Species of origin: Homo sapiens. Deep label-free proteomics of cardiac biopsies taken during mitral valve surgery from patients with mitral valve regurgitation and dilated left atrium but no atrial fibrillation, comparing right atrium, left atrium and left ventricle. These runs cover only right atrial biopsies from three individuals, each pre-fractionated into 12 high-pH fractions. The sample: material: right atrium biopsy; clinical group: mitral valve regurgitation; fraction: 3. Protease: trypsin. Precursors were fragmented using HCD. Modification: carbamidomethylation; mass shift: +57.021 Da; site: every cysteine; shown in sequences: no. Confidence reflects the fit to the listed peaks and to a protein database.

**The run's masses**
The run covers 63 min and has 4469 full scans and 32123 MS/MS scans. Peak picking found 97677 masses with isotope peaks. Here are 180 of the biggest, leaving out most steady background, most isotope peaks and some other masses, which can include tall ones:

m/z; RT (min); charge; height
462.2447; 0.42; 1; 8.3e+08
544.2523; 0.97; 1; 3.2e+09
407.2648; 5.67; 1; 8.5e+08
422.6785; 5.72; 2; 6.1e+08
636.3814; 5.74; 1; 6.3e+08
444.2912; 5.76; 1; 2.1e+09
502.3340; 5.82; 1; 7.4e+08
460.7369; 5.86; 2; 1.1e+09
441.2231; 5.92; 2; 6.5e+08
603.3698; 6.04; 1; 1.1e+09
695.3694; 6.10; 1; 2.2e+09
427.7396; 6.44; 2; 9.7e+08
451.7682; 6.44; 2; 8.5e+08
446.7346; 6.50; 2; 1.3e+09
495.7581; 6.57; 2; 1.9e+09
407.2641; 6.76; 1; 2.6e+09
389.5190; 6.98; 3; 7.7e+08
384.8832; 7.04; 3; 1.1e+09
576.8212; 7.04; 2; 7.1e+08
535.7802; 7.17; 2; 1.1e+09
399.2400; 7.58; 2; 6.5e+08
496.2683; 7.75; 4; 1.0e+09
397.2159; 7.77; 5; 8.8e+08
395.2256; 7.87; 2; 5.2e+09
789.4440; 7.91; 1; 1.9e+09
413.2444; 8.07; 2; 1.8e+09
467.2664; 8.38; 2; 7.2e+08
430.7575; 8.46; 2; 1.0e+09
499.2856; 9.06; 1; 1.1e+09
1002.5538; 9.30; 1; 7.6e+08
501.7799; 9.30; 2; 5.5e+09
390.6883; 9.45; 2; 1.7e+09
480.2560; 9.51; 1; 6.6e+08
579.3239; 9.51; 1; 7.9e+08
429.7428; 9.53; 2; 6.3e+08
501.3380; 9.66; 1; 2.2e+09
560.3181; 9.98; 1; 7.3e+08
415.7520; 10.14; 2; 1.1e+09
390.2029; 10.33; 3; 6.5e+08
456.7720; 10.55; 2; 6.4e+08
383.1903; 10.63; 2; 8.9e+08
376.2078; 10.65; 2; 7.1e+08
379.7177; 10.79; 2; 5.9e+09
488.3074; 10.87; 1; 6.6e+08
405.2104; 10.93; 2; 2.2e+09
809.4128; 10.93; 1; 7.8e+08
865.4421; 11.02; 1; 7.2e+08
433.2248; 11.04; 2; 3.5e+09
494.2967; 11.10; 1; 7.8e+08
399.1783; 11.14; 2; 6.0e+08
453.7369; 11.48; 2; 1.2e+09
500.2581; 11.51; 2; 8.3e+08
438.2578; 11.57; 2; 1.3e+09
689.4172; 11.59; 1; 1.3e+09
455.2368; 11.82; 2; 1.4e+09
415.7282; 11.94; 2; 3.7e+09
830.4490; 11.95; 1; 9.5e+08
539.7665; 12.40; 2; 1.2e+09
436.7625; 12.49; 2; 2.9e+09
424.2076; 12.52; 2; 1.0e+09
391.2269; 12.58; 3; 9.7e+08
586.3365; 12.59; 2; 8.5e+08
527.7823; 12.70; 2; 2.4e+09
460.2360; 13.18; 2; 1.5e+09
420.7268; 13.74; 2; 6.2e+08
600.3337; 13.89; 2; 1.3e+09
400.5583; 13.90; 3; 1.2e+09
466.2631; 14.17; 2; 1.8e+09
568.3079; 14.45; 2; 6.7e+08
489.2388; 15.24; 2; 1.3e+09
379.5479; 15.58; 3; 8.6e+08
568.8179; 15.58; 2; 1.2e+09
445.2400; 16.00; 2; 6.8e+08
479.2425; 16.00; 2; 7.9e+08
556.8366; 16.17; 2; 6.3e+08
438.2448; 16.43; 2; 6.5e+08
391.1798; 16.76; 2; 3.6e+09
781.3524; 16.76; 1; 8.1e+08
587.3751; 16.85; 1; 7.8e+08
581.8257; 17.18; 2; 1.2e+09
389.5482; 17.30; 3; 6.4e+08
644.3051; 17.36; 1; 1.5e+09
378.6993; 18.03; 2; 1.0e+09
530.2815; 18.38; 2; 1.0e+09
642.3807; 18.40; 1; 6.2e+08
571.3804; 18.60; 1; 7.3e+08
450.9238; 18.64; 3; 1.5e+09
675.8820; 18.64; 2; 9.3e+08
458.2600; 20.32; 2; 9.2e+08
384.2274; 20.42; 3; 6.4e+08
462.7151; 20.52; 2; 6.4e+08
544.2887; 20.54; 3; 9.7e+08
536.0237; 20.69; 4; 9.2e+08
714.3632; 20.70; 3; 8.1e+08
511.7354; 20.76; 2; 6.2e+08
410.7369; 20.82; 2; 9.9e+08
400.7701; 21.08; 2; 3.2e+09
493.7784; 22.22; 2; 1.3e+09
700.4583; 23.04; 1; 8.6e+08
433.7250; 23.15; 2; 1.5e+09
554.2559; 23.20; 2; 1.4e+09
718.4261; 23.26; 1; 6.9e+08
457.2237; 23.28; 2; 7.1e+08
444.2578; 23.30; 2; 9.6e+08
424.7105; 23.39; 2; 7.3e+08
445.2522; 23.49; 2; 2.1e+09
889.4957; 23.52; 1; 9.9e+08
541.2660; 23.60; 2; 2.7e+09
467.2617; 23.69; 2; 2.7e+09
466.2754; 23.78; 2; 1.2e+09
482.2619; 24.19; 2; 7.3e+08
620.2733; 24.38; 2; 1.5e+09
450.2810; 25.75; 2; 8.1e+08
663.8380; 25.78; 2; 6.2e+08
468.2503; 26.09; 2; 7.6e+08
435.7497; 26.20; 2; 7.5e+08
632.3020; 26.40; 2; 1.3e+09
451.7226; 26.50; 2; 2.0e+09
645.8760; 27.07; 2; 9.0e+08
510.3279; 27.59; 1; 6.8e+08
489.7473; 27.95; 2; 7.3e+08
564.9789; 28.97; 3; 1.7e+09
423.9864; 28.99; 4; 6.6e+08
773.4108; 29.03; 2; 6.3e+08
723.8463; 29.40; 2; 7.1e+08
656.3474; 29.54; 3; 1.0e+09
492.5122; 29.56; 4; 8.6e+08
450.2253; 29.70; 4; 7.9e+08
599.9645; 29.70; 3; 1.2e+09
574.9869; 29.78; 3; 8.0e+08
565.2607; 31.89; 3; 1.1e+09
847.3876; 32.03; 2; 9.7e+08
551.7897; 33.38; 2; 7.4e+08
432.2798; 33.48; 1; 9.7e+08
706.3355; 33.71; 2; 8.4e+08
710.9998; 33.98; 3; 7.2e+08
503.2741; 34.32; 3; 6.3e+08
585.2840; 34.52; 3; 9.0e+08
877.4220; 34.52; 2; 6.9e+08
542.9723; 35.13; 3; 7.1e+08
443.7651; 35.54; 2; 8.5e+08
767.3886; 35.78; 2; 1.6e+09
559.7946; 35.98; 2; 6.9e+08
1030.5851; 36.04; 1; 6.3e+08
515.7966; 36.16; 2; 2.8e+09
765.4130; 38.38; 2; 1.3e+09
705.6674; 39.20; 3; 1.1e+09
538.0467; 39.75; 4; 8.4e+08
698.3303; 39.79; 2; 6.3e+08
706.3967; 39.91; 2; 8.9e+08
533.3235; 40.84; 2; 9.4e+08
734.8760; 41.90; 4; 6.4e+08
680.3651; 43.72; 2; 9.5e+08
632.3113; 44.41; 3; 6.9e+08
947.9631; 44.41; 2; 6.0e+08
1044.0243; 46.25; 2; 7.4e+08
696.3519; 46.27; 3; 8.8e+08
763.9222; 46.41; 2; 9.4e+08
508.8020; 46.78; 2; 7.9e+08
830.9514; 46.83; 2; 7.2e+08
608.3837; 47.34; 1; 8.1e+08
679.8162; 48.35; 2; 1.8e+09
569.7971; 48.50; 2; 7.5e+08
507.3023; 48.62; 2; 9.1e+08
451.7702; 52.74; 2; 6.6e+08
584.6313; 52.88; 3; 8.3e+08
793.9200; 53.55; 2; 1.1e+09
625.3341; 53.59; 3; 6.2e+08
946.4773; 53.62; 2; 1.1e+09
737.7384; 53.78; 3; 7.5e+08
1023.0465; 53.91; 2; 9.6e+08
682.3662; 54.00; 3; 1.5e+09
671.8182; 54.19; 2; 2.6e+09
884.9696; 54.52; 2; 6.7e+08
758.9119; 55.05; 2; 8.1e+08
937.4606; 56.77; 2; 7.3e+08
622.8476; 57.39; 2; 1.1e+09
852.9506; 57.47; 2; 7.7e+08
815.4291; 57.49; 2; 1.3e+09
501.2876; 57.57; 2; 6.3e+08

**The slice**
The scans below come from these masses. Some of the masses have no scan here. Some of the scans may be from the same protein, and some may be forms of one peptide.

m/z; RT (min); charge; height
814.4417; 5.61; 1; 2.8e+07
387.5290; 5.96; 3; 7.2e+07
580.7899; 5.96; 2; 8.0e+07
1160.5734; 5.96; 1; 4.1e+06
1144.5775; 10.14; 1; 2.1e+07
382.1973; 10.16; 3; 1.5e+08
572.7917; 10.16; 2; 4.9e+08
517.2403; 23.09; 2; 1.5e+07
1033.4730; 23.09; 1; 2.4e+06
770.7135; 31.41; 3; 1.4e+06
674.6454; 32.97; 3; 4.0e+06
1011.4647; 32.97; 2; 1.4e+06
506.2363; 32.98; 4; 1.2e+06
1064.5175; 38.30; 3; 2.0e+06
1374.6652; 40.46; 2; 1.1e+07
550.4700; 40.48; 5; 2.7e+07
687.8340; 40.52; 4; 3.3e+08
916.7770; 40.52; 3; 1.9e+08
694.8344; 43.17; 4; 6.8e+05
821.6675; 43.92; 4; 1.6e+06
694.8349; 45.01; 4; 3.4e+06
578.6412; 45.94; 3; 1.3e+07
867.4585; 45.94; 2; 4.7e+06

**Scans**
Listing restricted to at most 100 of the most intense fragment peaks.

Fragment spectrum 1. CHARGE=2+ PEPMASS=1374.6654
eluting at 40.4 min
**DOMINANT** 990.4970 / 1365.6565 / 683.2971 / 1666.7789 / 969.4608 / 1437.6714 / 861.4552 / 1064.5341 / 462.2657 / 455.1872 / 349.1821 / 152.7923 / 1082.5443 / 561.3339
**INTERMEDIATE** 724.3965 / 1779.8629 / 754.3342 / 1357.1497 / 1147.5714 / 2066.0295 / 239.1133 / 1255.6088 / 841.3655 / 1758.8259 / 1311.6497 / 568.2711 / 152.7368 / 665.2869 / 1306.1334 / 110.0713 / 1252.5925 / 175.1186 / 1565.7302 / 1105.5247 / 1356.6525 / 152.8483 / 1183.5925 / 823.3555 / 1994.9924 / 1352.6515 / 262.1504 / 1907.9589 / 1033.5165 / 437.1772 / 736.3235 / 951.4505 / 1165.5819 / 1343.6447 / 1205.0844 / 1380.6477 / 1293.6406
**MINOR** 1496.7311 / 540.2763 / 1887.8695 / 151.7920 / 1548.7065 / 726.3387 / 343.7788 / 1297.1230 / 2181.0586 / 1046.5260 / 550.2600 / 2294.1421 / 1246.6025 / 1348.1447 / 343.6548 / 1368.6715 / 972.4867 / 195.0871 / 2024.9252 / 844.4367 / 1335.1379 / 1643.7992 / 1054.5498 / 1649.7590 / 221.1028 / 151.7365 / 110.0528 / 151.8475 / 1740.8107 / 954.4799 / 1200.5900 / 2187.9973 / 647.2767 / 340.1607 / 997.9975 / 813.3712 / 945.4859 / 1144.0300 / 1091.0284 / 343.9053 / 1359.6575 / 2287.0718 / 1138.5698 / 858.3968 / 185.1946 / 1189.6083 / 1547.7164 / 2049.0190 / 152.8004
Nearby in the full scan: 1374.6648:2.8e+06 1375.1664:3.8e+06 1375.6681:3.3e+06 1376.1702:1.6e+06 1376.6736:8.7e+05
First choice: HTTDLDASKITQGQFDEHYVLSSR (prob. 0.99)
Source protein: Creatine kinase S-type, mitochondrial (CKMT2, P17540)
Peaks accounted for: 990.4970: y8, 1365.6565: parent-H2O++, 683.2971: b6, 1666.7789: y14, 969.4608: b9, 1437.6714: y12, 861.4552: y7, 1064.5341: b10-H2O, 462.2657: y4, 455.1872: b4, 349.1821: y3, 1082.5443: b10, 561.3339: y5, 724.3965: y6, 1779.8629: y15, 754.3342: b7, 1147.5714: y20++, 2066.0295: y18, 239.1133: b2, 1255.6088: y22++, 841.3655: b8, 1758.8259: b16, 1311.6497: b12, 568.2711: b5, 665.2869: b6-H2O, 1306.1334: y23++, 110.0713: Imm-H, 1252.5925: y10, 175.1186: y1, 1565.7302: y13, 1105.5247: y9, 1183.5925: b11, 823.3555: b8-H2O, 1994.9924: y17, 262.1504: y2, 1907.9589: y16, 1033.5165: y18++, 437.1772: b4-H2O, 736.3235: b7-H2O, 951.4505: b9-H2O, 1165.5819: b11-H2O, 1205.0844: y21++, 1380.6477: y11, 1293.6406: b12-H2O, 1496.7311: b14, 540.2763: a5, 1887.8695: b17, 1548.7065: y13-NH3, 726.3387: a7, 1297.1230: y23-H2O++, 2181.0586: y19, 550.2600: b5-H2O, 2294.1421: y20, 1246.6025: y22-H2O++, 1368.6715: b13, 972.4867: y8-H2O, 2024.9252: b18, 844.4367: y7-NH3, 1643.7992: b15, 1054.5498: a10, 1649.7590: y14-NH3, 221.1028: b2-H2O, 1740.8107: b16-H2O, 954.4799: y16++, 2187.9973: b19, 340.1607: b3, 997.9975: y17++, 813.3712: a8, 1144.0300: b20++, 1091.0284: y19++, 2287.0718: b20, 1138.5698: y20-H2O++, 1547.7164: y13-H2O

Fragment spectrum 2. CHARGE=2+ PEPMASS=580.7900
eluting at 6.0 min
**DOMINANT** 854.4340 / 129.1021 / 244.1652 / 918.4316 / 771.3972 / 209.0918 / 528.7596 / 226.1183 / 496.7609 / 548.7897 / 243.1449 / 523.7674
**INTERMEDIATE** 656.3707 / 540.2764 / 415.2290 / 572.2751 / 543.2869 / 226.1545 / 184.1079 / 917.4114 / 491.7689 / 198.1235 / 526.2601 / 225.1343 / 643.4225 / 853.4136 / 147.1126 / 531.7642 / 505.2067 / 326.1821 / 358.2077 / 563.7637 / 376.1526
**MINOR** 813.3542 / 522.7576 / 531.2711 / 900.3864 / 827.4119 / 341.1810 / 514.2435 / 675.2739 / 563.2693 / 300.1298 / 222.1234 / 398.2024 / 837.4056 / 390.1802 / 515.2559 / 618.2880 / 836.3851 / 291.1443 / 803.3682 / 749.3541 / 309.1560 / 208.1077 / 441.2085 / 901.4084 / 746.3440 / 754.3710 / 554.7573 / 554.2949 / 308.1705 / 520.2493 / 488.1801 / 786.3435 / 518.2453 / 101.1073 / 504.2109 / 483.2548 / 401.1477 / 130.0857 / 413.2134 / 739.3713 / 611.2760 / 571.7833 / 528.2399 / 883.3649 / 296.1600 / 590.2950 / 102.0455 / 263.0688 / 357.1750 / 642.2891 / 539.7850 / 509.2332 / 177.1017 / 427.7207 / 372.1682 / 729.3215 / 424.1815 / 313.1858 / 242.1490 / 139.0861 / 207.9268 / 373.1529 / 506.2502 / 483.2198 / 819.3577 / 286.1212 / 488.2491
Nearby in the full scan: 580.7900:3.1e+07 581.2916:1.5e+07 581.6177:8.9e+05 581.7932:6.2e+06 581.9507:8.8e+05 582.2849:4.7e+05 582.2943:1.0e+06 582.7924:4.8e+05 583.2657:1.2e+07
First choice: NKM(+15.99)DIQGNPK (prob. 0.99)
Source protein: Myosin-binding protein H-like (MYBPHL, A2RUH7)
Peaks accounted for: 854.4340: y8-CH4SO, 129.1021: y1-H2O, 244.1652: y2, 918.4316: y8, 771.3972: y7, 226.1183: b2-NH3, 548.7897: parent-CH4SO++, 243.1449: b2, 523.7674: y9++, 656.3707: y6, 415.2290: y4, 572.2751: parent-NH3++, 543.2869: y5, 226.1545: y2-H2O, 917.4114: b8, 491.7689: y9-CH4SO++, 526.2601: y5-NH3, 225.1343: b2-H2O, 853.4136: b8-CH4SO, 147.1126: y1, 505.2067: b4, 326.1821: b3-CH4SO, 358.2077: y3, 376.1526: int M(+15.99)DI, 900.3864: b8-NH3, 341.1810: y3-NH3, 300.1298: int QGN, 398.2024: y4-NH3, 390.1802: b3, 515.2559: y9-NH3++, 618.2880: b5, 803.3682: b7, 441.2085: b4-CH4SO, 901.4084: y8-NH3, 746.3440: b6, 754.3710: y7-NH3, 554.2949: b5-CH4SO, 488.1801: b4-NH3, 786.3435: b7-NH3, 101.1073: Imm-K, 504.2109: int M(+15.99)DIQ, 130.0857: y1-NH3, 413.2134: int IQGN, 739.3713: b7-CH4SO, 571.7833: parent-H2O++, 590.2950: a5, 263.0688: int M(+15.99)D, 357.1750: int DIQ, 372.1682: b3-H2O, 729.3215: b6-NH3, 242.1490: int IQ, 373.1529: b3-NH3

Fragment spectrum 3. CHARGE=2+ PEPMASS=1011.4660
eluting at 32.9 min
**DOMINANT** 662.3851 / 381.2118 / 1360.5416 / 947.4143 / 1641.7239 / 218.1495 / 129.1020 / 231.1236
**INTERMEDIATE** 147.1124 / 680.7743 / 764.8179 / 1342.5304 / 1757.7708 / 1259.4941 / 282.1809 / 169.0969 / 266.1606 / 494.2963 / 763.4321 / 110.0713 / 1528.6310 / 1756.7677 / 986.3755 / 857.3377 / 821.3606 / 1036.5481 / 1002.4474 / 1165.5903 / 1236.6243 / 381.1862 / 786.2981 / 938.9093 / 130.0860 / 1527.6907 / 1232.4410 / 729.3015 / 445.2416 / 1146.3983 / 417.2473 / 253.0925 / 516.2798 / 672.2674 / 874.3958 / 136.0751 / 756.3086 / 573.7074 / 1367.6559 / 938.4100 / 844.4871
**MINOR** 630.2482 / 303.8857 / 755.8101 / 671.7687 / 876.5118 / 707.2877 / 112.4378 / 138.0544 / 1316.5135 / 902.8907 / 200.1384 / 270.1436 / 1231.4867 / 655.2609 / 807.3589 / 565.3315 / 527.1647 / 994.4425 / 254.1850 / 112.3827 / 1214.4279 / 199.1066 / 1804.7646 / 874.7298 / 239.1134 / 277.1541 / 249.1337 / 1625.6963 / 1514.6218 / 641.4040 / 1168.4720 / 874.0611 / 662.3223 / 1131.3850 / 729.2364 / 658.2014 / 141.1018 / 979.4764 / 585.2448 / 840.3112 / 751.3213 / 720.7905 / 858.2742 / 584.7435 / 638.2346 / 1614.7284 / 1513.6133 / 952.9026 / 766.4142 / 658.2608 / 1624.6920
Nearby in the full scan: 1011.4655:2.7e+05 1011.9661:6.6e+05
First choice: KHNN(+0.98)CMAECLTPAIYAK (prob. 0.85) / KHN(+0.98)NCMAECLTPAIYAK (prob. 0.15)
Source protein: Creatine kinase S-type, mitochondrial (CKMT2, P17540)
Peaks accounted for (top candidate): 662.3851: y6, 381.2118: y3, 1360.5416: b11, 947.4143: y16++, 1641.7239: b14, 218.1495: y2, 129.1020: y1-H2O, 147.1124: y1, 680.7743: b11++, 764.8179: b13++, 1342.5304: b11-H2O, 1757.7708: y15 isotope, 1259.4941: b10, 282.1809: int PAI, 169.0969: int PA, 266.1606: b2, 494.2963: y4, 763.4321: y7, 110.0713: Imm-H, 1528.6310: b13, 1756.7677: y15, 986.3755: b8, 857.3377: b7, 821.3606: b14++, 1036.5481: y9, 1165.5903: y10, 1236.6243: y11, 786.2981: b6, 938.9093: y16-NH3++, 130.0860: y1-NH3, 1527.6907: y13, 729.3015: b12++, 445.2416: int PAIY, 1146.3983: b9, 516.2798: int PAIYA, 672.2674: b11-H2O++ isotope, 136.0751: Imm-Y, 756.3086: b13-NH3++, 573.7074: b9++, 1367.6559: y12, 938.4100: b16++, 630.2482: b10++, 755.8101: b13-H2O++, 671.7687: b11-H2O++, 876.5118: y8, 902.8907: b15++, 200.1384: y2-H2O, 270.1436: int TPA, 655.2609: b5, 565.3315: y5, 527.1647: int HNN(+0.98)C, 199.1066: int TP, 1804.7646: b15, 277.1541: int IY, 249.1337: b2-NH3, 1625.6963: y14-NH3, 141.1018: int PA-CO, 840.3112: b7-NH3, 720.7905: b12-NH3++, 638.2346: b5-NH3, 1624.6920: b14-NH3

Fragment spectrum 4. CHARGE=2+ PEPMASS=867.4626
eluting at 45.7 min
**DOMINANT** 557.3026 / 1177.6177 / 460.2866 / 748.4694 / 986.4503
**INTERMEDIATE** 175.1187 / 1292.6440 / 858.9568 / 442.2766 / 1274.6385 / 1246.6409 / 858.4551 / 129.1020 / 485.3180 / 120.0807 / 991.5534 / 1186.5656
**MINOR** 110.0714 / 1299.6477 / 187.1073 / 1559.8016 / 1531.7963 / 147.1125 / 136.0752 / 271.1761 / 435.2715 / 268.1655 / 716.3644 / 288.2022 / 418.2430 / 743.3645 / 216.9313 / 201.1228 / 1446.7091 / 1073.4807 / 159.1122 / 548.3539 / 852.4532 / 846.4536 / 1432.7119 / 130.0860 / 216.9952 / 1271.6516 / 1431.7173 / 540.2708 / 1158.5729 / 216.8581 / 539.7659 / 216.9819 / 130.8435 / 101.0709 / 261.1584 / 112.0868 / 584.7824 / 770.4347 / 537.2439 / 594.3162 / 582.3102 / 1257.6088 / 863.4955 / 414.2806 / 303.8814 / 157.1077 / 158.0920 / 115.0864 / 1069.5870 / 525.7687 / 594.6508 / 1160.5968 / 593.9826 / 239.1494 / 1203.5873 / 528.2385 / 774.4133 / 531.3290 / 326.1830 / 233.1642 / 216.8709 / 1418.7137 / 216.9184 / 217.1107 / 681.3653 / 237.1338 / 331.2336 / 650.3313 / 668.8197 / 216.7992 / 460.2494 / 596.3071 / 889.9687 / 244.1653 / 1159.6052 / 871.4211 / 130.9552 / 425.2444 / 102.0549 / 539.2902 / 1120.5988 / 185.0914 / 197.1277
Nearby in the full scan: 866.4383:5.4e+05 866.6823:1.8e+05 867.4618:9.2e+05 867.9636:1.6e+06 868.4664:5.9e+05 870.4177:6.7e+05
First choice: VSVRN(+0.98)GEQDSILFIR (prob. 0.99)
Source protein: Myosin-binding protein H-like (MYBPHL, A2RUH7)
Peaks accounted for: 557.3026: b5, 1177.6177: y10, 748.4694: y6, 986.4503: b9, 175.1187: y1, 1292.6440: y11, 858.9568: parent-H2O++ isotope, 442.2766: b4, 1274.6385: y11-H2O, 858.4551: parent-H2O++, 120.0807: Imm-F, 991.5534: y8, 1186.5656: b11, 1299.6477: b12, 187.1073: b2, 1559.8016: b14, 271.1761: y2-NH3, 435.2715: y3, 268.1655: b3-H2O, 716.3644: y12-NH3++, 288.2022: y2, 418.2430: y3-NH3, 743.3645: b7, 201.1228: int SI, 1446.7091: b13, 1073.4807: b10, 159.1122: a2, 548.3539: y4, 1432.7119: y12-NH3 isotope, 1271.6516: a12, 1431.7173: y12-NH3, 540.2708: b5-NH3, 1158.5729: a11, 101.0709: Imm-Q, 261.1584: int LF, 112.0868: Imm-R-NH3, 584.7824: b11-H2O++, 537.2439: b10++, 863.4955: y7, 414.2806: a4, 157.1077: y1-H2O, 158.0920: y1-NH3, 1160.5968: y10-NH3, 528.2385: b10-H2O++, 774.4133: y13++, 531.3290: y4-NH3, 233.1642: int LF-CO, 1418.7137: a13, 650.3313: b12++, 596.3071: b6-H2O, 1159.6052: y10-H2O, 871.4211: b8, 102.0549: Imm-E, 539.2902: b5-H2O, 1120.5988: y9

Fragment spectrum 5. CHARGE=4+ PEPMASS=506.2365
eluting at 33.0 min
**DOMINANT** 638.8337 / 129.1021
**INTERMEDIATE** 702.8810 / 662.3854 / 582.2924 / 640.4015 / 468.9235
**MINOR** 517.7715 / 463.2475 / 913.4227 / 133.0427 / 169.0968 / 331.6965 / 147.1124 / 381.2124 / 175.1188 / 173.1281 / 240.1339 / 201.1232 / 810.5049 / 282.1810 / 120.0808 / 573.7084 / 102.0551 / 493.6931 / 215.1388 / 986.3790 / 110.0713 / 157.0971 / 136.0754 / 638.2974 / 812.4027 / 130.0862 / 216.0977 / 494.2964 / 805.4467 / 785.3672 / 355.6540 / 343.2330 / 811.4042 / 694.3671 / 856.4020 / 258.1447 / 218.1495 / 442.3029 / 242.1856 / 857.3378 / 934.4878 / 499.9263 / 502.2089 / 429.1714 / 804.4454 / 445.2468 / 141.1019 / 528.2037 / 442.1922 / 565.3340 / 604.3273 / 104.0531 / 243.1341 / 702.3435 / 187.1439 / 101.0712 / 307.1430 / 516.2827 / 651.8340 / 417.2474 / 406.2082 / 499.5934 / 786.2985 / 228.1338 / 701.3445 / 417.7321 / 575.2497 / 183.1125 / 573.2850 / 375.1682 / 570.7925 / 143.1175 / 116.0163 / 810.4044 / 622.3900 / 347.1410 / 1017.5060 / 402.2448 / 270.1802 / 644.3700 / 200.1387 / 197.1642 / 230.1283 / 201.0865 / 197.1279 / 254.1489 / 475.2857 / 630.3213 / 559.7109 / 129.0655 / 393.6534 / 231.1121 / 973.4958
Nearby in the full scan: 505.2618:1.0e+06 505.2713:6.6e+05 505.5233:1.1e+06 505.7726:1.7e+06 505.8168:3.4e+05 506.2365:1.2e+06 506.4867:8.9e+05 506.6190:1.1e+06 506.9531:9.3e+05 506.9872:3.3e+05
The same neutral mass as scan 3, at another charge and at about the same time. Shared peaks include that scan's b8, b9++, y1, y2, y3, y4, y5 and y6.
First choice: KHNN(+0.98)CMAECLTPAIYAK (prob. 0.50) / KHN(+0.98)NCMAECLTPAIYAK (prob. 0.45)
Source protein: Creatine kinase S-type, mitochondrial (CKMT2, P17540)
Peaks accounted for (top candidate): 129.1021: y1-H2O, 662.3854: y6, 133.0427: Imm-C(cam), 331.6965: y6++, 147.1124: y1, 381.2124: y3, 201.1232: y2-NH3, 573.7084: b9++, 102.0551: Imm-E, 493.6931: b8++, 986.3790: b8, 110.0713: Imm-H, 136.0754: Imm-Y, 130.0862: y1-NH3, 494.2964: y4, 218.1495: y2, 857.3378: b7, 429.1714: b7++, 565.3340: y5, 104.0531: Imm-M, 786.2985: b6, 200.1387: y2-H2O, 393.6534: b6++

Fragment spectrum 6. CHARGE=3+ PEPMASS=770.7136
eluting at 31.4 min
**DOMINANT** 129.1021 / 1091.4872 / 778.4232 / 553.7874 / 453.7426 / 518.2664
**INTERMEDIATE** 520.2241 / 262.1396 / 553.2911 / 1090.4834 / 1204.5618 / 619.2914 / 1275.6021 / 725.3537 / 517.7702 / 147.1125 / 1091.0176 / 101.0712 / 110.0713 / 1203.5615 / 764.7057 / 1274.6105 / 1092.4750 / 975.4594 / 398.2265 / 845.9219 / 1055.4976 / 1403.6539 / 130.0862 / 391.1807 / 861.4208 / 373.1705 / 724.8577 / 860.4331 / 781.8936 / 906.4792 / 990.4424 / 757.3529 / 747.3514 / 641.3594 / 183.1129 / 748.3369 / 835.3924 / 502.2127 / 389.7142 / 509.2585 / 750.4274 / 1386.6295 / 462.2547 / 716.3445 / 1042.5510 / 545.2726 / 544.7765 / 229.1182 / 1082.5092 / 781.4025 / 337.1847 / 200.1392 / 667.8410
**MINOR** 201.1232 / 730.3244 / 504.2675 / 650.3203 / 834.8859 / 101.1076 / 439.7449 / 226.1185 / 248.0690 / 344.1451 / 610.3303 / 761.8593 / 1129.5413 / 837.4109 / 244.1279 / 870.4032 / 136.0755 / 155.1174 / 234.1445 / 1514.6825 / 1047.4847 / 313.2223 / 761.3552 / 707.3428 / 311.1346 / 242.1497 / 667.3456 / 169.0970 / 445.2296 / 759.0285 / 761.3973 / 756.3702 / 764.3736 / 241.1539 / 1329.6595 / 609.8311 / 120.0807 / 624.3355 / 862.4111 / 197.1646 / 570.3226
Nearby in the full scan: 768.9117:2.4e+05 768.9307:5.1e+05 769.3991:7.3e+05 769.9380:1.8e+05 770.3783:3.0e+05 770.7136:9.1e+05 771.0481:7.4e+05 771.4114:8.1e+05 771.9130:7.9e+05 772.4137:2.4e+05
First choice: KALQEAHQQTLDDLQAEEDK (prob. 0.99)
Source protein: Myosin-1 (MYH1, P12882) (or a close relative)
Peaks accounted for: 129.1021: y1-H2O, 778.4232: b7, 453.7426: b8++, 520.2241: y4, 262.1396: y2, 553.2911: b5-NH3, 517.7702: b9++, 147.1125: y1, 101.0712: Imm-Q, 110.0713: Imm-H, 764.7057: parent-H2O+++, 130.0862: y1-NH3, 391.1807: y3, 373.1705: y3-H2O, 860.4331: b15++, 906.4792: b8, 990.4424: y17-H2O++, 641.3594: b6, 183.1129: b2-NH3, 835.3924: y14++, 502.2127: y4-H2O, 389.7142: b7++, 509.2585: b9-NH3++, 750.4274: a7, 1386.6295: y12-H2O, 1082.5092: b19++, 200.1392: b2, 101.1076: a1, 344.1451: int LDD, 244.1279: y2-H2O, 1514.6825: y13-H2O, 1047.4847: y18-NH3++, 313.2223: b3, 445.2296: b8-NH3++, 761.3973: b7-NH3, 624.3355: b6-NH3, 570.3226: b5

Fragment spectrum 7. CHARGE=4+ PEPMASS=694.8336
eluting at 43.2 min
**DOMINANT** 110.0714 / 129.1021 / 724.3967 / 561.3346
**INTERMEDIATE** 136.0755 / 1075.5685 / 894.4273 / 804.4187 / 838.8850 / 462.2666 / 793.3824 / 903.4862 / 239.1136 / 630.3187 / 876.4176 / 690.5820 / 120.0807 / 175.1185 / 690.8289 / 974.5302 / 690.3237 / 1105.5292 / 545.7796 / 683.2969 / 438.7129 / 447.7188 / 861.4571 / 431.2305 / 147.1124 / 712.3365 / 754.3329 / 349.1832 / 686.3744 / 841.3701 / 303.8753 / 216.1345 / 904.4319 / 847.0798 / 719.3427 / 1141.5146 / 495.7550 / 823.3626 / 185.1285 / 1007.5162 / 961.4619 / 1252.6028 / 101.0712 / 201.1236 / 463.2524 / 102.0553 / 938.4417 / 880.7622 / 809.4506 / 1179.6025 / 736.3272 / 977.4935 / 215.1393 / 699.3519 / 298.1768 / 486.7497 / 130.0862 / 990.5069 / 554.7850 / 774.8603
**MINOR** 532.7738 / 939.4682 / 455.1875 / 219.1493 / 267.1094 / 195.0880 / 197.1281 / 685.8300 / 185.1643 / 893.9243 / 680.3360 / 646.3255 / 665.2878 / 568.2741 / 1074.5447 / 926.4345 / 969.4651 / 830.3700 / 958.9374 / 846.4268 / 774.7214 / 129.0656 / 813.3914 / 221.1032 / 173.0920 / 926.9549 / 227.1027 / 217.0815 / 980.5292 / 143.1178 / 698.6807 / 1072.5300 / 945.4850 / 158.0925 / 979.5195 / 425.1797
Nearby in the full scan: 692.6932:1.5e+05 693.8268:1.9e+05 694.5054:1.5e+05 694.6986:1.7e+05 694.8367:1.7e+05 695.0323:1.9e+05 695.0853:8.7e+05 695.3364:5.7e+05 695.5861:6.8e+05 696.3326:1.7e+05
Compared with scan 1, the neutral mass is about 27.99 Da heavier. The peaks in common include scan 1's y3, y4, y5, y6, y7, y8, y9 and y10.
First choice: HTTDLDASKIT(+27.99)QGQFDEHYVLSSR (prob. 0.85) / something else (prob. 0.15)
Source protein: Creatine kinase S-type, mitochondrial (CKMT2, P17540)
Peaks accounted for: 110.0714: Imm-H, 724.3967: y6, 561.3346: y5, 136.0755: Imm-Y, 838.8850: y14-H2O++, 462.2666: y4, 239.1136: b2, 690.5820: parent-NH3++++, 120.0807: Imm-F, 175.1185: y1, 690.8289: y11++, 690.3237: parent-H2O++++, 1105.5292: y9, 683.2969: b6, 861.4571: y7, 431.2305: y7++, 754.3329: b7, 349.1832: y3, 841.3701: b8, 216.1345: int SK, 904.4319: y15++, 719.3427: y12++, 495.7550: y8++, 823.3626: b8-H2O, 1252.6028: y10, 101.0712: Imm-Q, 201.1236: int LS, 463.2524: int YVLS, 102.0553: Imm-E, 736.3272: b7-H2O, 486.7497: y8-H2O++, 990.5069: y8, 774.8603: y13-NH3++, 532.7738: b10-H2O++, 455.1875: b4, 267.1094: int EH, 893.9243: b16++, 665.2878: b6-H2O, 568.2741: b5, 969.4651: b9, 774.7214: y20+++, 221.1032: b2-H2O, 217.0815: int TD, 698.6807: y18+++, 158.0925: y1-NH3

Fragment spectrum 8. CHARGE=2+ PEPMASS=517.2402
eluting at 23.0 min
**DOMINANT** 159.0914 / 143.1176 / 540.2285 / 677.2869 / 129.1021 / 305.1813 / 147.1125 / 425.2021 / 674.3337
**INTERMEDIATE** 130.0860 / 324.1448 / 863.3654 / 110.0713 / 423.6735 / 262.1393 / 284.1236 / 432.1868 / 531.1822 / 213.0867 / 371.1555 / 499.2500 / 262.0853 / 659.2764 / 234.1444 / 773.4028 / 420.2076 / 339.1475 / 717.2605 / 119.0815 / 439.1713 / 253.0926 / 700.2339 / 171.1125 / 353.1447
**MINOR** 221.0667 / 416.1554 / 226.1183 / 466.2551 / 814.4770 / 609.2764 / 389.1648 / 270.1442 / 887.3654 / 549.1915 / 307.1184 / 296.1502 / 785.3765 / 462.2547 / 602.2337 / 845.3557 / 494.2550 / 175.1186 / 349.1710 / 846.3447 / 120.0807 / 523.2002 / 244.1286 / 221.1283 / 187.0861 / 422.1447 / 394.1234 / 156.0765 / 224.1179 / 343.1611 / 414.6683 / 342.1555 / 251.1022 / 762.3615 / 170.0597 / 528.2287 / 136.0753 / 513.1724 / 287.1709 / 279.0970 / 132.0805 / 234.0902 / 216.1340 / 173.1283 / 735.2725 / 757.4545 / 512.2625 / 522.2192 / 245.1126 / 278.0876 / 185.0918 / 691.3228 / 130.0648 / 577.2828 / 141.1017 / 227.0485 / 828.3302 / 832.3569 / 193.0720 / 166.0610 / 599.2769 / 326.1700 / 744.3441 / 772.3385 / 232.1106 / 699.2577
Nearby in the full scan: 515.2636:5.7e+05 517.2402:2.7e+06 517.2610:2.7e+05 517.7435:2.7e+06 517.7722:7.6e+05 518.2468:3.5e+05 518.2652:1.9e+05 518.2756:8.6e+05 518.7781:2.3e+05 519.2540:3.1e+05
First choice: GIWHN(+0.98)YDK (prob. 0.99)
Source protein: Creatine kinase S-type, mitochondrial (CKMT2, P17540)
Peaks accounted for: 159.0914: Imm-W, 143.1176: a2, 540.2285: y4, 677.2869: y5, 129.1021: y1-H2O, 147.1125: y1, 425.2021: y3, 130.0860: y1-NH3, 324.1448: int WH, 863.3654: y6, 110.0713: Imm-H, 423.6735: y6-NH3++, 262.1393: y2, 432.1868: y6++, 531.1822: int HN(+0.98)YD, 659.2764: y5-H2O, 339.1475: y5++, 439.1713: int WHN(+0.98), 253.0926: int HN(+0.98), 171.1125: b2, 416.1554: int HN(+0.98)Y, 466.2551: a4, 609.2764: b5, 887.3654: b7, 296.1502: int WH-CO, 602.2337: int WHN(+0.98)Y, 845.3557: y6-H2O, 494.2550: b4, 846.3447: y6-NH3, 523.2002: y4-NH3, 244.1286: y2-H2O, 394.1234: int N(+0.98)YD, 251.1022: int N(+0.98)Y-CO, 136.0753: Imm-Y, 279.0970: int N(+0.98)Y, 522.2192: y4-H2O, 245.1126: y2-NH3, 744.3441: a6, 772.3385: b6

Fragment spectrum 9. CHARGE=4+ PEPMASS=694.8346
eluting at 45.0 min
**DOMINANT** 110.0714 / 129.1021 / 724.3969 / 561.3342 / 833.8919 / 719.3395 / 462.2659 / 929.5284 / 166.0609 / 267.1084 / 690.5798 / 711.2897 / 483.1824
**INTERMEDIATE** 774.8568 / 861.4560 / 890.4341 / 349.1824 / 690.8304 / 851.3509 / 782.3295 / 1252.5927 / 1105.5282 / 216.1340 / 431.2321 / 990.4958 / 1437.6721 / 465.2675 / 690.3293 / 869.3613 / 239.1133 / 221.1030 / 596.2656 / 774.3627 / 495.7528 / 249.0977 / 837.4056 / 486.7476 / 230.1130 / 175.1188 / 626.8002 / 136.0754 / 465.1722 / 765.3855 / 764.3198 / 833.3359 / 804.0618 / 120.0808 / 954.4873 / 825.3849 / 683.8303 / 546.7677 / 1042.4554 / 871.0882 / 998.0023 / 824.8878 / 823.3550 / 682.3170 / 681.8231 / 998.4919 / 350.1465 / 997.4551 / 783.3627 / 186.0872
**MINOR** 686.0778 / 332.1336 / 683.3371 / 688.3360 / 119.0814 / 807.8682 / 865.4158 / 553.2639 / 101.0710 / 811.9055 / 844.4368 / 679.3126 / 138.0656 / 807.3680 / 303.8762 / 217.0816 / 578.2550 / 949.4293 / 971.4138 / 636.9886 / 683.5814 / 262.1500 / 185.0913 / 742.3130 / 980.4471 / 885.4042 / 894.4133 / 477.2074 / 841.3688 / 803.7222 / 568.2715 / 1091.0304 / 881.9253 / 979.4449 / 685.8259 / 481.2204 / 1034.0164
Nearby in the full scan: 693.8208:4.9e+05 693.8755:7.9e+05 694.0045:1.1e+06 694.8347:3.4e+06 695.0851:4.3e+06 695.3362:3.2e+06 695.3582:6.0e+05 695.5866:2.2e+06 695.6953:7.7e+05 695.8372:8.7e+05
First choice: (+27.99)-HTTDLDASKITQGQFDEHYVLSSR (prob. 0.40) / HT(+27.99)TDLDASKITQGQFDEHYVLSSR (prob. 0.25) / HTT(+27.99)DLDASKITQGQFDEHYVLSSR (prob. 0.25) / something else (prob. 0.10)
Source protein: Creatine kinase S-type, mitochondrial (CKMT2, P17540)
Peaks accounted for (top candidate): 110.0714: Imm-H, 724.3969: y6, 561.3342: y5, 833.8919: y14++, 719.3395: y12++, 462.2659: y4, 166.0609: b1, 267.1084: b2, 690.5798: parent-NH3++++, 711.2897: b6, 483.1824: b4, 774.8568: y13-NH3++, 861.4560: y7, 890.4341: y15++, 349.1824: y3, 690.8304: y11++, 851.3509: b8-H2O, 782.3295: b7, 1252.5927: y10, 1105.5282: y9, 216.1340: int SK, 431.2321: y7++, 990.4958: y8, 1437.6721: y12, 690.3293: parent-H2O++++, 869.3613: b8, 239.1133: a2, 596.2656: b5, 774.3627: y13-H2O++, 495.7528: y8++, 249.0977: b2-H2O, 837.4056: y22+++, 486.7476: y8-H2O++, 230.1130: int TQ, 175.1188: y1, 626.8002: y10++, 136.0754: Imm-Y, 465.1722: b4-H2O, 765.3855: y20+++, 764.3198: b7-H2O, 804.0618: y21+++ isotope, 120.0808: Imm-F, 954.4873: y16++, 825.3849: y14-NH3++, 546.7677: b10-H2O++, 871.0882: y23+++, 998.0023: y17++, 824.8878: y14-H2O++, 682.3170: y11-NH3++, 681.8231: y11-H2O++, 350.1465: b3-H2O, 997.4551: b9, 783.3627: y13++, 186.0872: int QG, 553.2639: y9++, 101.0710: Imm-Q, 844.4368: y7-NH3, 138.0656: a1, 217.0816: int TD, 578.2550: b5-H2O, 949.4293: b17-H2O++, 262.1500: y2, 980.4471: b9-H2O isotope, 885.4042: b16-NH3++, 841.3688: a8, 803.7222: y21+++, 568.2715: a5, 1091.0304: y19++, 881.9253: y15-NH3++, 979.4449: b9-H2O

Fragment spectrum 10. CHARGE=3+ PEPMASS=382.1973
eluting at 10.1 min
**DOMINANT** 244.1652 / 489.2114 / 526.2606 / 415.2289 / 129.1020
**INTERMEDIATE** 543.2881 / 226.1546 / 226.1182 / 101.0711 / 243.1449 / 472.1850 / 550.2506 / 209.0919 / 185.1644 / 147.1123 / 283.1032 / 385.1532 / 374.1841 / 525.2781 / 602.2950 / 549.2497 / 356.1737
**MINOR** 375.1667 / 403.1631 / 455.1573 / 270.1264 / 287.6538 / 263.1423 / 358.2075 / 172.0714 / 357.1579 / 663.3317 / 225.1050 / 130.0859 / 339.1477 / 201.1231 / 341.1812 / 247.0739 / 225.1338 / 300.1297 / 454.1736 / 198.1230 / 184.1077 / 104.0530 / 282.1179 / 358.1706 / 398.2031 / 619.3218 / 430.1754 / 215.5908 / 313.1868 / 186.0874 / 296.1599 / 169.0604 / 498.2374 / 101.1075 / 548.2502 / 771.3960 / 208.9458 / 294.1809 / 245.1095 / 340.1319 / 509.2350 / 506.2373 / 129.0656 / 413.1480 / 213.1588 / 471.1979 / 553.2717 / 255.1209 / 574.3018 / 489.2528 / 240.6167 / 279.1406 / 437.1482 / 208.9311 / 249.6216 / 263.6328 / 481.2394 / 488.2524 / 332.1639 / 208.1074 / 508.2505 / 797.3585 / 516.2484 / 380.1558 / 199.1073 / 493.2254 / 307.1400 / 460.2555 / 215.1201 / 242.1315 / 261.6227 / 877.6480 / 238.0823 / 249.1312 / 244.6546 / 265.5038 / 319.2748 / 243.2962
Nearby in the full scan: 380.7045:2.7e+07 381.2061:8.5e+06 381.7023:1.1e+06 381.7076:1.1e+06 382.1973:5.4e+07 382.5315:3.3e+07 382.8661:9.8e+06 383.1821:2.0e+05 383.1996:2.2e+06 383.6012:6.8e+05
Compared with scan 2, this peptide measures about 16.00 Da lighter. The peaks in common include that scan's b2, y1, y2, y3, y4, y5 and y7. Shifted by that mass: scan 2's b3 to 374.1841, b4 to 489.2114, b5 to 602.2950.
First choice: NKMDIQGNPK (prob. 0.99)
Source protein: Myosin-binding protein H-like (MYBPHL, A2RUH7)
Peaks accounted for: 244.1652: y2, 489.2114: b4, 526.2606: y5-NH3, 415.2289: y4, 129.1020: y1-H2O, 543.2881: y5, 226.1546: y2-H2O, 226.1182: b2-NH3, 101.0711: Imm-Q, 243.1449: b2, 472.1850: b4-NH3, 147.1123: y1, 374.1841: b3, 602.2950: b5, 356.1737: b3-H2O, 375.1667: int KMD, 358.2075: y3, 172.0714: int GN, 357.1579: b3-NH3, 130.0859: y1-NH3, 341.1812: y3-NH3, 247.0739: int MD, 225.1338: b2-H2O, 300.1297: int QGN, 104.0530: Imm-M, 398.2031: y4-NH3, 186.0874: int QG, 101.1075: Imm-K, 771.3960: y7, 245.1095: b4++, 471.1979: b4-H2O, 574.3018: a5, 263.6328: y5-NH3++, 488.2524: int KMDI

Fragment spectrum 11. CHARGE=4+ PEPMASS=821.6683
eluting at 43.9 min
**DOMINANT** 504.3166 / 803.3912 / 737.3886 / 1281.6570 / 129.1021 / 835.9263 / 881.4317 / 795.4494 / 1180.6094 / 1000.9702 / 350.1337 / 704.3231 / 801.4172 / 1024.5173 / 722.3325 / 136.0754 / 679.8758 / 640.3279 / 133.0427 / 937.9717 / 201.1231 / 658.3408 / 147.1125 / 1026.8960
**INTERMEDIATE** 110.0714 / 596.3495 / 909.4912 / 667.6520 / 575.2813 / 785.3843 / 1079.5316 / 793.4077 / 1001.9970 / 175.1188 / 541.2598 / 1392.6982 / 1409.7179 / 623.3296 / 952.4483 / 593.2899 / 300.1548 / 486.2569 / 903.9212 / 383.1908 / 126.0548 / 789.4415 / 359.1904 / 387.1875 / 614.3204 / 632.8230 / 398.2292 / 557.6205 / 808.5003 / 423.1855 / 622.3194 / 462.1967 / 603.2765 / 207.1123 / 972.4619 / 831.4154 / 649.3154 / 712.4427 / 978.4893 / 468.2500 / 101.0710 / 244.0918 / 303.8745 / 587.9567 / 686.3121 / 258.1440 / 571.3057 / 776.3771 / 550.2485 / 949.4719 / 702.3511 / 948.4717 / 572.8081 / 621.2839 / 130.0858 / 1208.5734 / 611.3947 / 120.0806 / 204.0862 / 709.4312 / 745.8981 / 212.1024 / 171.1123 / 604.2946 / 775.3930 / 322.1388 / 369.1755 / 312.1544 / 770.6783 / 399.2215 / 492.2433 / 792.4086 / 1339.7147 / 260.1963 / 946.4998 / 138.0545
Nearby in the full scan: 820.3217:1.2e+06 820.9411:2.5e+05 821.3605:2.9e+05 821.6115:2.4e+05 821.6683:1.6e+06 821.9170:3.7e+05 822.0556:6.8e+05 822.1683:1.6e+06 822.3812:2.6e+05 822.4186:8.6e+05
First choice: LRNKVTPN(+0.98)GYTLDQCIQTGVDNPGHPFIK (prob. 0.95)
Source protein: Creatine kinase S-type, mitochondrial (CKMT2, P17540)
Peaks accounted for: 504.3166: y4, 737.3886: b13++, 1281.6570: y12, 129.1021: y1-H2O, 881.4317: b15++, 795.4494: y7, 1180.6094: y11, 801.4172: b14++, 1024.5173: y9, 136.0754: Imm-Y, 679.8758: b12++, 133.0427: Imm-C(cam), 937.9717: b16++, 147.1125: y1, 110.0714: Imm-H, 909.4912: y8, 1001.9970: b17++, 1392.6982: y13-NH3, 1409.7179: y13, 623.3296: b11++, 614.3204: b11-H2O++, 632.8230: y12-NH3++, 398.2292: y7++, 712.4427: b6, 101.0710: Imm-Q, 587.9567: b15+++, 258.1440: int TGV, 572.8081: b10++, 130.0858: y1-NH3, 611.3947: b5, 120.0806: Imm-F, 604.2946: y16+++, 322.1388: int GYT, 260.1963: y2

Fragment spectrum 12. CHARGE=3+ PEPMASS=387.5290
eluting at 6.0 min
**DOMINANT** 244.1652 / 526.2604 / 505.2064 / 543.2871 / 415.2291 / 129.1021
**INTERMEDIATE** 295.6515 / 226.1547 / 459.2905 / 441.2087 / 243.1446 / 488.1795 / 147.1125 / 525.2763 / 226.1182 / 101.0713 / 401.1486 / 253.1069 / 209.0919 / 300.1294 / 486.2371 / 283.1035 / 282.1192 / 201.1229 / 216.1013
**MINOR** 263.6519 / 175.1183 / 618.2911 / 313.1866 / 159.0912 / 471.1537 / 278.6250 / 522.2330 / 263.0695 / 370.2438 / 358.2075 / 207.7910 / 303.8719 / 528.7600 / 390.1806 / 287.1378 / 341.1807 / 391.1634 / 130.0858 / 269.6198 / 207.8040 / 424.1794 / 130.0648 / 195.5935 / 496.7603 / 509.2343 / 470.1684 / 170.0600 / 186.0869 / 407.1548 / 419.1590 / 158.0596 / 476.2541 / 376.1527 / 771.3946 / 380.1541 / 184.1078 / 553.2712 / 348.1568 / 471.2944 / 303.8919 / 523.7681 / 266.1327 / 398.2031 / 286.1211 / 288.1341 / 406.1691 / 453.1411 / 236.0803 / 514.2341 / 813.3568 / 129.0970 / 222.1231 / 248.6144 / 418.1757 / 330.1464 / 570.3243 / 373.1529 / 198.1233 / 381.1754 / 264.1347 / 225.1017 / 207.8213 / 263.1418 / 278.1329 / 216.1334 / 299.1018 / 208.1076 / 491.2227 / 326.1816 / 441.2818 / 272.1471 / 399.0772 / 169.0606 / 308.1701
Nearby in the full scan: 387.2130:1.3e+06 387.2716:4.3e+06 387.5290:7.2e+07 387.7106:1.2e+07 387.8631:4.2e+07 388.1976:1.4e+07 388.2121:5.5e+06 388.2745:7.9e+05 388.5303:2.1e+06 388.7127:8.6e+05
The same neutral mass as scan 2, in a different charge state and at about the same time. Recurring here: that scan's b5, y1, y2, y3, y4, y5, y7 and y9++.
First choice: NKM(+15.99)DIQGNPK (prob. 0.99)
Source protein: Myosin-binding protein H-like (MYBPHL, A2RUH7)
Peaks accounted for: 244.1652: y2, 526.2604: y5-NH3, 505.2064: b4, 543.2871: y5, 415.2291: y4, 129.1021: y1-H2O, 226.1547: y2-H2O, 441.2087: b4-CH4SO, 243.1446: b2, 488.1795: b4-NH3, 147.1125: y1, 226.1182: b2-NH3, 101.0713: Imm-Q, 253.1069: b4++, 300.1294: int QGN, 618.2911: b5, 263.0695: int M(+15.99)D, 358.2075: y3, 390.1806: b3, 341.1807: y3-NH3, 391.1634: int KM(+15.99)D, 130.0858: y1-NH3, 195.5935: b3++, 186.0869: int QG, 376.1527: int M(+15.99)DI, 771.3946: y7, 523.7681: y9++, 398.2031: y4-NH3, 373.1529: b3-NH3, 326.1816: b3-CH4SO, 272.1471: y5++

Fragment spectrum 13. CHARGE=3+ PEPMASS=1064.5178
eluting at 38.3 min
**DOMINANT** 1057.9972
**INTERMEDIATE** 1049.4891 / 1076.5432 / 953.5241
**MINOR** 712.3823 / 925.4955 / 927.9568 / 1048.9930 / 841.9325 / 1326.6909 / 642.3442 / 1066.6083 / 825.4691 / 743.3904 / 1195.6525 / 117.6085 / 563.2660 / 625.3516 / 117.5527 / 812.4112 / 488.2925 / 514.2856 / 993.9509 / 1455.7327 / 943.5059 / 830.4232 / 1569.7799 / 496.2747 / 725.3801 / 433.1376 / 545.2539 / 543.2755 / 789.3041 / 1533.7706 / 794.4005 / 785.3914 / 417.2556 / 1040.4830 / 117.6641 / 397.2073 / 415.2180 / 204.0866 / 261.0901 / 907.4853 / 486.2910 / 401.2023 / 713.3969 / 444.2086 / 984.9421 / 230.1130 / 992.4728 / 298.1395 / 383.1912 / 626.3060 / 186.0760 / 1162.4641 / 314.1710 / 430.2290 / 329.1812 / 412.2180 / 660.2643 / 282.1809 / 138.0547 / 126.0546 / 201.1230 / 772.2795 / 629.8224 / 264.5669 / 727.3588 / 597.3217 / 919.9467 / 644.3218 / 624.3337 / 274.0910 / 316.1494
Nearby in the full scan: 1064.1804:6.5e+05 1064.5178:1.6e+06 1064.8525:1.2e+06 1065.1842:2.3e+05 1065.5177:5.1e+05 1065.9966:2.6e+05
First choice: MEGDLNEMEIQLNHANRMAAEALRNYR with an M+2 precursor (prob. 0.50) / something else (prob. 0.50)
Source protein: Myosin-1 (MYH1, P12882) (or a close relative), if the peptide is right
Peaks accounted for: 433.1376: b4, 789.3041: b7, 261.0901: b2, 1162.4641: b10, 660.2643: b6, 772.2795: b7-NH3

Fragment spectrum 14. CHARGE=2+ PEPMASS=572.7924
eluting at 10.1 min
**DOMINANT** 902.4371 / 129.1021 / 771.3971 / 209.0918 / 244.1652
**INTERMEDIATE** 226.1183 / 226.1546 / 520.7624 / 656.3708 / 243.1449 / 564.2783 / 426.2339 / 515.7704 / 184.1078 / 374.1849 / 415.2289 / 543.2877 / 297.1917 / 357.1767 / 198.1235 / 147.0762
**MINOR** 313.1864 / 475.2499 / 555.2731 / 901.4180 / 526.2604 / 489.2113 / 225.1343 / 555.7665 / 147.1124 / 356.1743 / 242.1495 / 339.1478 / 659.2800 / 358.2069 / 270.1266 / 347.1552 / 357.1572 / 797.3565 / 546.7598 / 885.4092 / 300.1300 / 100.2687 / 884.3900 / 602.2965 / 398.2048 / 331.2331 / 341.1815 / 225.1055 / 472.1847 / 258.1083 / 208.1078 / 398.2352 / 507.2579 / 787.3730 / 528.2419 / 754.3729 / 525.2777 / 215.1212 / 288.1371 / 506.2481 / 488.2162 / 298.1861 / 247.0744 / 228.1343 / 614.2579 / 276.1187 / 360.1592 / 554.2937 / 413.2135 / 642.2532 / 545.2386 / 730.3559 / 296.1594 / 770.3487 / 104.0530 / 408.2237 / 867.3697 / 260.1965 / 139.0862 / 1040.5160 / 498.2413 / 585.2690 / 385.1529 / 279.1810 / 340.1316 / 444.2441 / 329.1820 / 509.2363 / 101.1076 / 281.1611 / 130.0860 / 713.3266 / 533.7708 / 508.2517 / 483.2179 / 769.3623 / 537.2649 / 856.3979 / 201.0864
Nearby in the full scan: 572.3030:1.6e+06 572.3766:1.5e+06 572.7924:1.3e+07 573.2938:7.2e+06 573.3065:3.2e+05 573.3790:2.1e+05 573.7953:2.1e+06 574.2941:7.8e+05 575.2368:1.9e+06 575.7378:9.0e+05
The same neutral mass as scan 10, in a different charge state and at about the same time. Shared peaks include that scan's b4, b5, y1, y2, y3, y4, y5 and y7.
First choice: NKMDIQGNPK (prob. 0.99)
Source protein: Myosin-binding protein H-like (MYBPHL, A2RUH7)
Peaks accounted for: 902.4371: y8, 129.1021: y1-H2O, 771.3971: y7, 244.1652: y2, 226.1183: b2-NH3, 226.1546: y2-H2O, 656.3708: y6, 243.1449: b2, 564.2783: parent-NH3++, 515.7704: y9++, 374.1849: b3, 415.2289: y4, 543.2877: y5, 357.1767: int DIQ, 901.4180: b8, 526.2604: y5-NH3, 489.2113: b4, 225.1343: b2-H2O, 147.1124: y1, 356.1743: b3-H2O, 242.1495: int IQ, 358.2069: y3, 357.1572: b3-NH3, 885.4092: y8-NH3, 300.1300: int QGN, 884.3900: b8-NH3, 602.2965: b5, 398.2048: y4-NH3, 341.1815: y3-NH3, 472.1847: b4-NH3, 507.2579: y9-NH3++, 787.3730: b7, 754.3729: y7-NH3, 488.2162: int MDIQ, 247.0744: int MD, 360.1592: int MDI, 413.2135: int IQGN, 730.3559: b6, 770.3487: b7-NH3, 104.0530: Imm-M, 585.2690: b5-NH3, 101.1076: Imm-K, 130.0860: y1-NH3, 713.3266: b6-NH3, 769.3623: b7-H2O

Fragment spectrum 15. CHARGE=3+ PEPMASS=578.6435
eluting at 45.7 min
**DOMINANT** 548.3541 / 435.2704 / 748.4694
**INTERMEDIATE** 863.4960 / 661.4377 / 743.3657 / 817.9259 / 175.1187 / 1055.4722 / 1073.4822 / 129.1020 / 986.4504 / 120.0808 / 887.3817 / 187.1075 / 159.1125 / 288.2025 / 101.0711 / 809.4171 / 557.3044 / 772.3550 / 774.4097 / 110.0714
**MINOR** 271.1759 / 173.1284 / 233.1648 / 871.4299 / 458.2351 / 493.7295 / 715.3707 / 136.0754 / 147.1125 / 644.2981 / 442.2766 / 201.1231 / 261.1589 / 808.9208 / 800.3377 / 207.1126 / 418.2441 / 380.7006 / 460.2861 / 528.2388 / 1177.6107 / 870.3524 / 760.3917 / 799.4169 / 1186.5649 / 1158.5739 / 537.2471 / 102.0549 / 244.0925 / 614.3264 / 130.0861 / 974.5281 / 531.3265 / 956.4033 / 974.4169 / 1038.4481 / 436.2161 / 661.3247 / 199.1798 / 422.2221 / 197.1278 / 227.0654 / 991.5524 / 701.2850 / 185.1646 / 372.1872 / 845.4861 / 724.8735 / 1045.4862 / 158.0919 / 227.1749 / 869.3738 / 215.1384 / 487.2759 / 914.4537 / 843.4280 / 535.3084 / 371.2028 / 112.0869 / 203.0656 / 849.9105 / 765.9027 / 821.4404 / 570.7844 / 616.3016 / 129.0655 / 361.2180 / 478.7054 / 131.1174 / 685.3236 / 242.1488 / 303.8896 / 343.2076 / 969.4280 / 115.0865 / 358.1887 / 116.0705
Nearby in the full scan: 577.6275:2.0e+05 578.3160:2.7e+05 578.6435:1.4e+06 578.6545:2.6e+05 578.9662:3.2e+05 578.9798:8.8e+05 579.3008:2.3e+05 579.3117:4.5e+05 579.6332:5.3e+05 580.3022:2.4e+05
The same neutral mass as scan 4, at another charge and at about the same time. The peaks in common include scan 4's y2, y3, y4, y6, y7, y8, y10 and y13++.
First choice: VSVRN(+0.98)GEQDSILFIR (prob. 0.99)
Source protein: Myosin-binding protein H-like (MYBPHL, A2RUH7)
Peaks accounted for: 548.3541: y4, 435.2704: y3, 748.4694: y6, 863.4960: y7, 661.4377: y5, 743.3657: b7, 817.9259: y14++, 175.1187: y1, 1055.4722: b10-H2O, 1073.4822: b10, 986.4504: b9, 120.0808: Imm-F, 187.1075: b2, 159.1125: a2, 288.2025: y2, 101.0711: Imm-Q, 809.4171: y14-NH3++, 557.3044: b5, 774.4097: y13++, 271.1759: y2-NH3, 173.1284: int SI-CO, 233.1648: int LF-CO, 871.4299: b8, 458.2351: int SVRN(+0.98), 493.7295: b9++, 715.3707: a7, 442.2766: b4, 201.1231: int SI, 261.1589: int LF, 808.9208: y14-H2O++, 418.2441: y3-NH3, 528.2388: b10-H2O++, 1177.6107: y10, 1186.5649: b11, 1158.5739: a11, 537.2471: b10++, 102.0549: Imm-E, 244.0925: int QD, 614.3264: b6, 974.5281: y8-NH3, 531.3265: y4-NH3, 436.2161: b8++, 199.1798: int IL-CO, 991.5524: y8, 372.1872: b7++, 845.4861: y7-H2O, 724.8735: y12++, 1045.4862: a10, 158.0919: y1-NH3, 227.1749: int IL, 487.2759: y8-H2O++, 843.4280: a8, 371.2028: int VRN(+0.98), 112.0869: Imm-R-NH3, 203.0656: int DS, 765.9027: y13-NH3++, 343.2076: int SVR, 969.4280: b9-NH3

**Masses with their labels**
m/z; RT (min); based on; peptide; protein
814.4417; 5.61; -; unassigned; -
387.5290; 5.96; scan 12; NKM(+15.99)DIQGNPK; MYBPHL
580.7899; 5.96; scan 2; NKM(+15.99)DIQGNPK; MYBPHL
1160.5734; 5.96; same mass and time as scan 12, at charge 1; NKM(+15.99)DIQGNPK; MYBPHL
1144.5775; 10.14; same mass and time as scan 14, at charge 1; NKMDIQGNPK; MYBPHL
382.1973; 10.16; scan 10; NKMDIQGNPK; MYBPHL
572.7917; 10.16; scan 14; NKMDIQGNPK; MYBPHL
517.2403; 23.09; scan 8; GIWHN(+0.98)YDK; CKMT2
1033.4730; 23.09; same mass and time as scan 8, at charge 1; GIWHN(+0.98)YDK; CKMT2
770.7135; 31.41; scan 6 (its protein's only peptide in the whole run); KALQEAHQQTLDDLQAEEDK; MYH1 (or a close relative) (rests on one peptide)
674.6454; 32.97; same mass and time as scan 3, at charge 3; KHNN(+0.98)CMAECLTPAIYAK (site uncertain); CKMT2
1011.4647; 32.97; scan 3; KHNN(+0.98)CMAECLTPAIYAK (site uncertain); CKMT2
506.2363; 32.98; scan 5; KHNN(+0.98)CMAECLTPAIYAK (site uncertain); CKMT2
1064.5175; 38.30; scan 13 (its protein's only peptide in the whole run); MEGDLNEMEIQLNHANRMAAEALRNYR with an M+2 precursor (uncertain); MYH1 (or a close relative), if the peptide is right (rests on one peptide)
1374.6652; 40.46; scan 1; HTTDLDASKITQGQFDEHYVLSSR; CKMT2
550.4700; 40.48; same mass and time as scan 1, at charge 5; HTTDLDASKITQGQFDEHYVLSSR; CKMT2
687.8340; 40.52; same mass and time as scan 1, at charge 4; HTTDLDASKITQGQFDEHYVLSSR; CKMT2
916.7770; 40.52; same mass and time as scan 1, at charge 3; HTTDLDASKITQGQFDEHYVLSSR; CKMT2
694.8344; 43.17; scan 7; HTTDLDASKIT(+27.99)QGQFDEHYVLSSR; CKMT2
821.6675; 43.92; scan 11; LRNKVTPN(+0.98)GYTLDQCIQTGVDNPGHPFIK; CKMT2
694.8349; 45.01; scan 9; (+27.99)-HTTDLDASKITQGQFDEHYVLSSR (site uncertain); CKMT2
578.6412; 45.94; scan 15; VSVRN(+0.98)GEQDSILFIR; MYBPHL
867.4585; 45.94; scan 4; VSVRN(+0.98)GEQDSILFIR; MYBPHL

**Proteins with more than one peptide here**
- Scans 1, 3, 5, 7, 8, 9 and 11: 4 peptides of Creatine kinase S-type, mitochondrial (CKMT2, P17540). These scans cover residues 59-104, 141-164 and 250-257 of its 419 residues.
- Scans 2, 4, 10, 12, 14 and 15: 2 peptides of Myosin-binding protein H-like (MYBPHL, A2RUH7). These scans cover residues 99-113 and 297-306 of its 354 residues.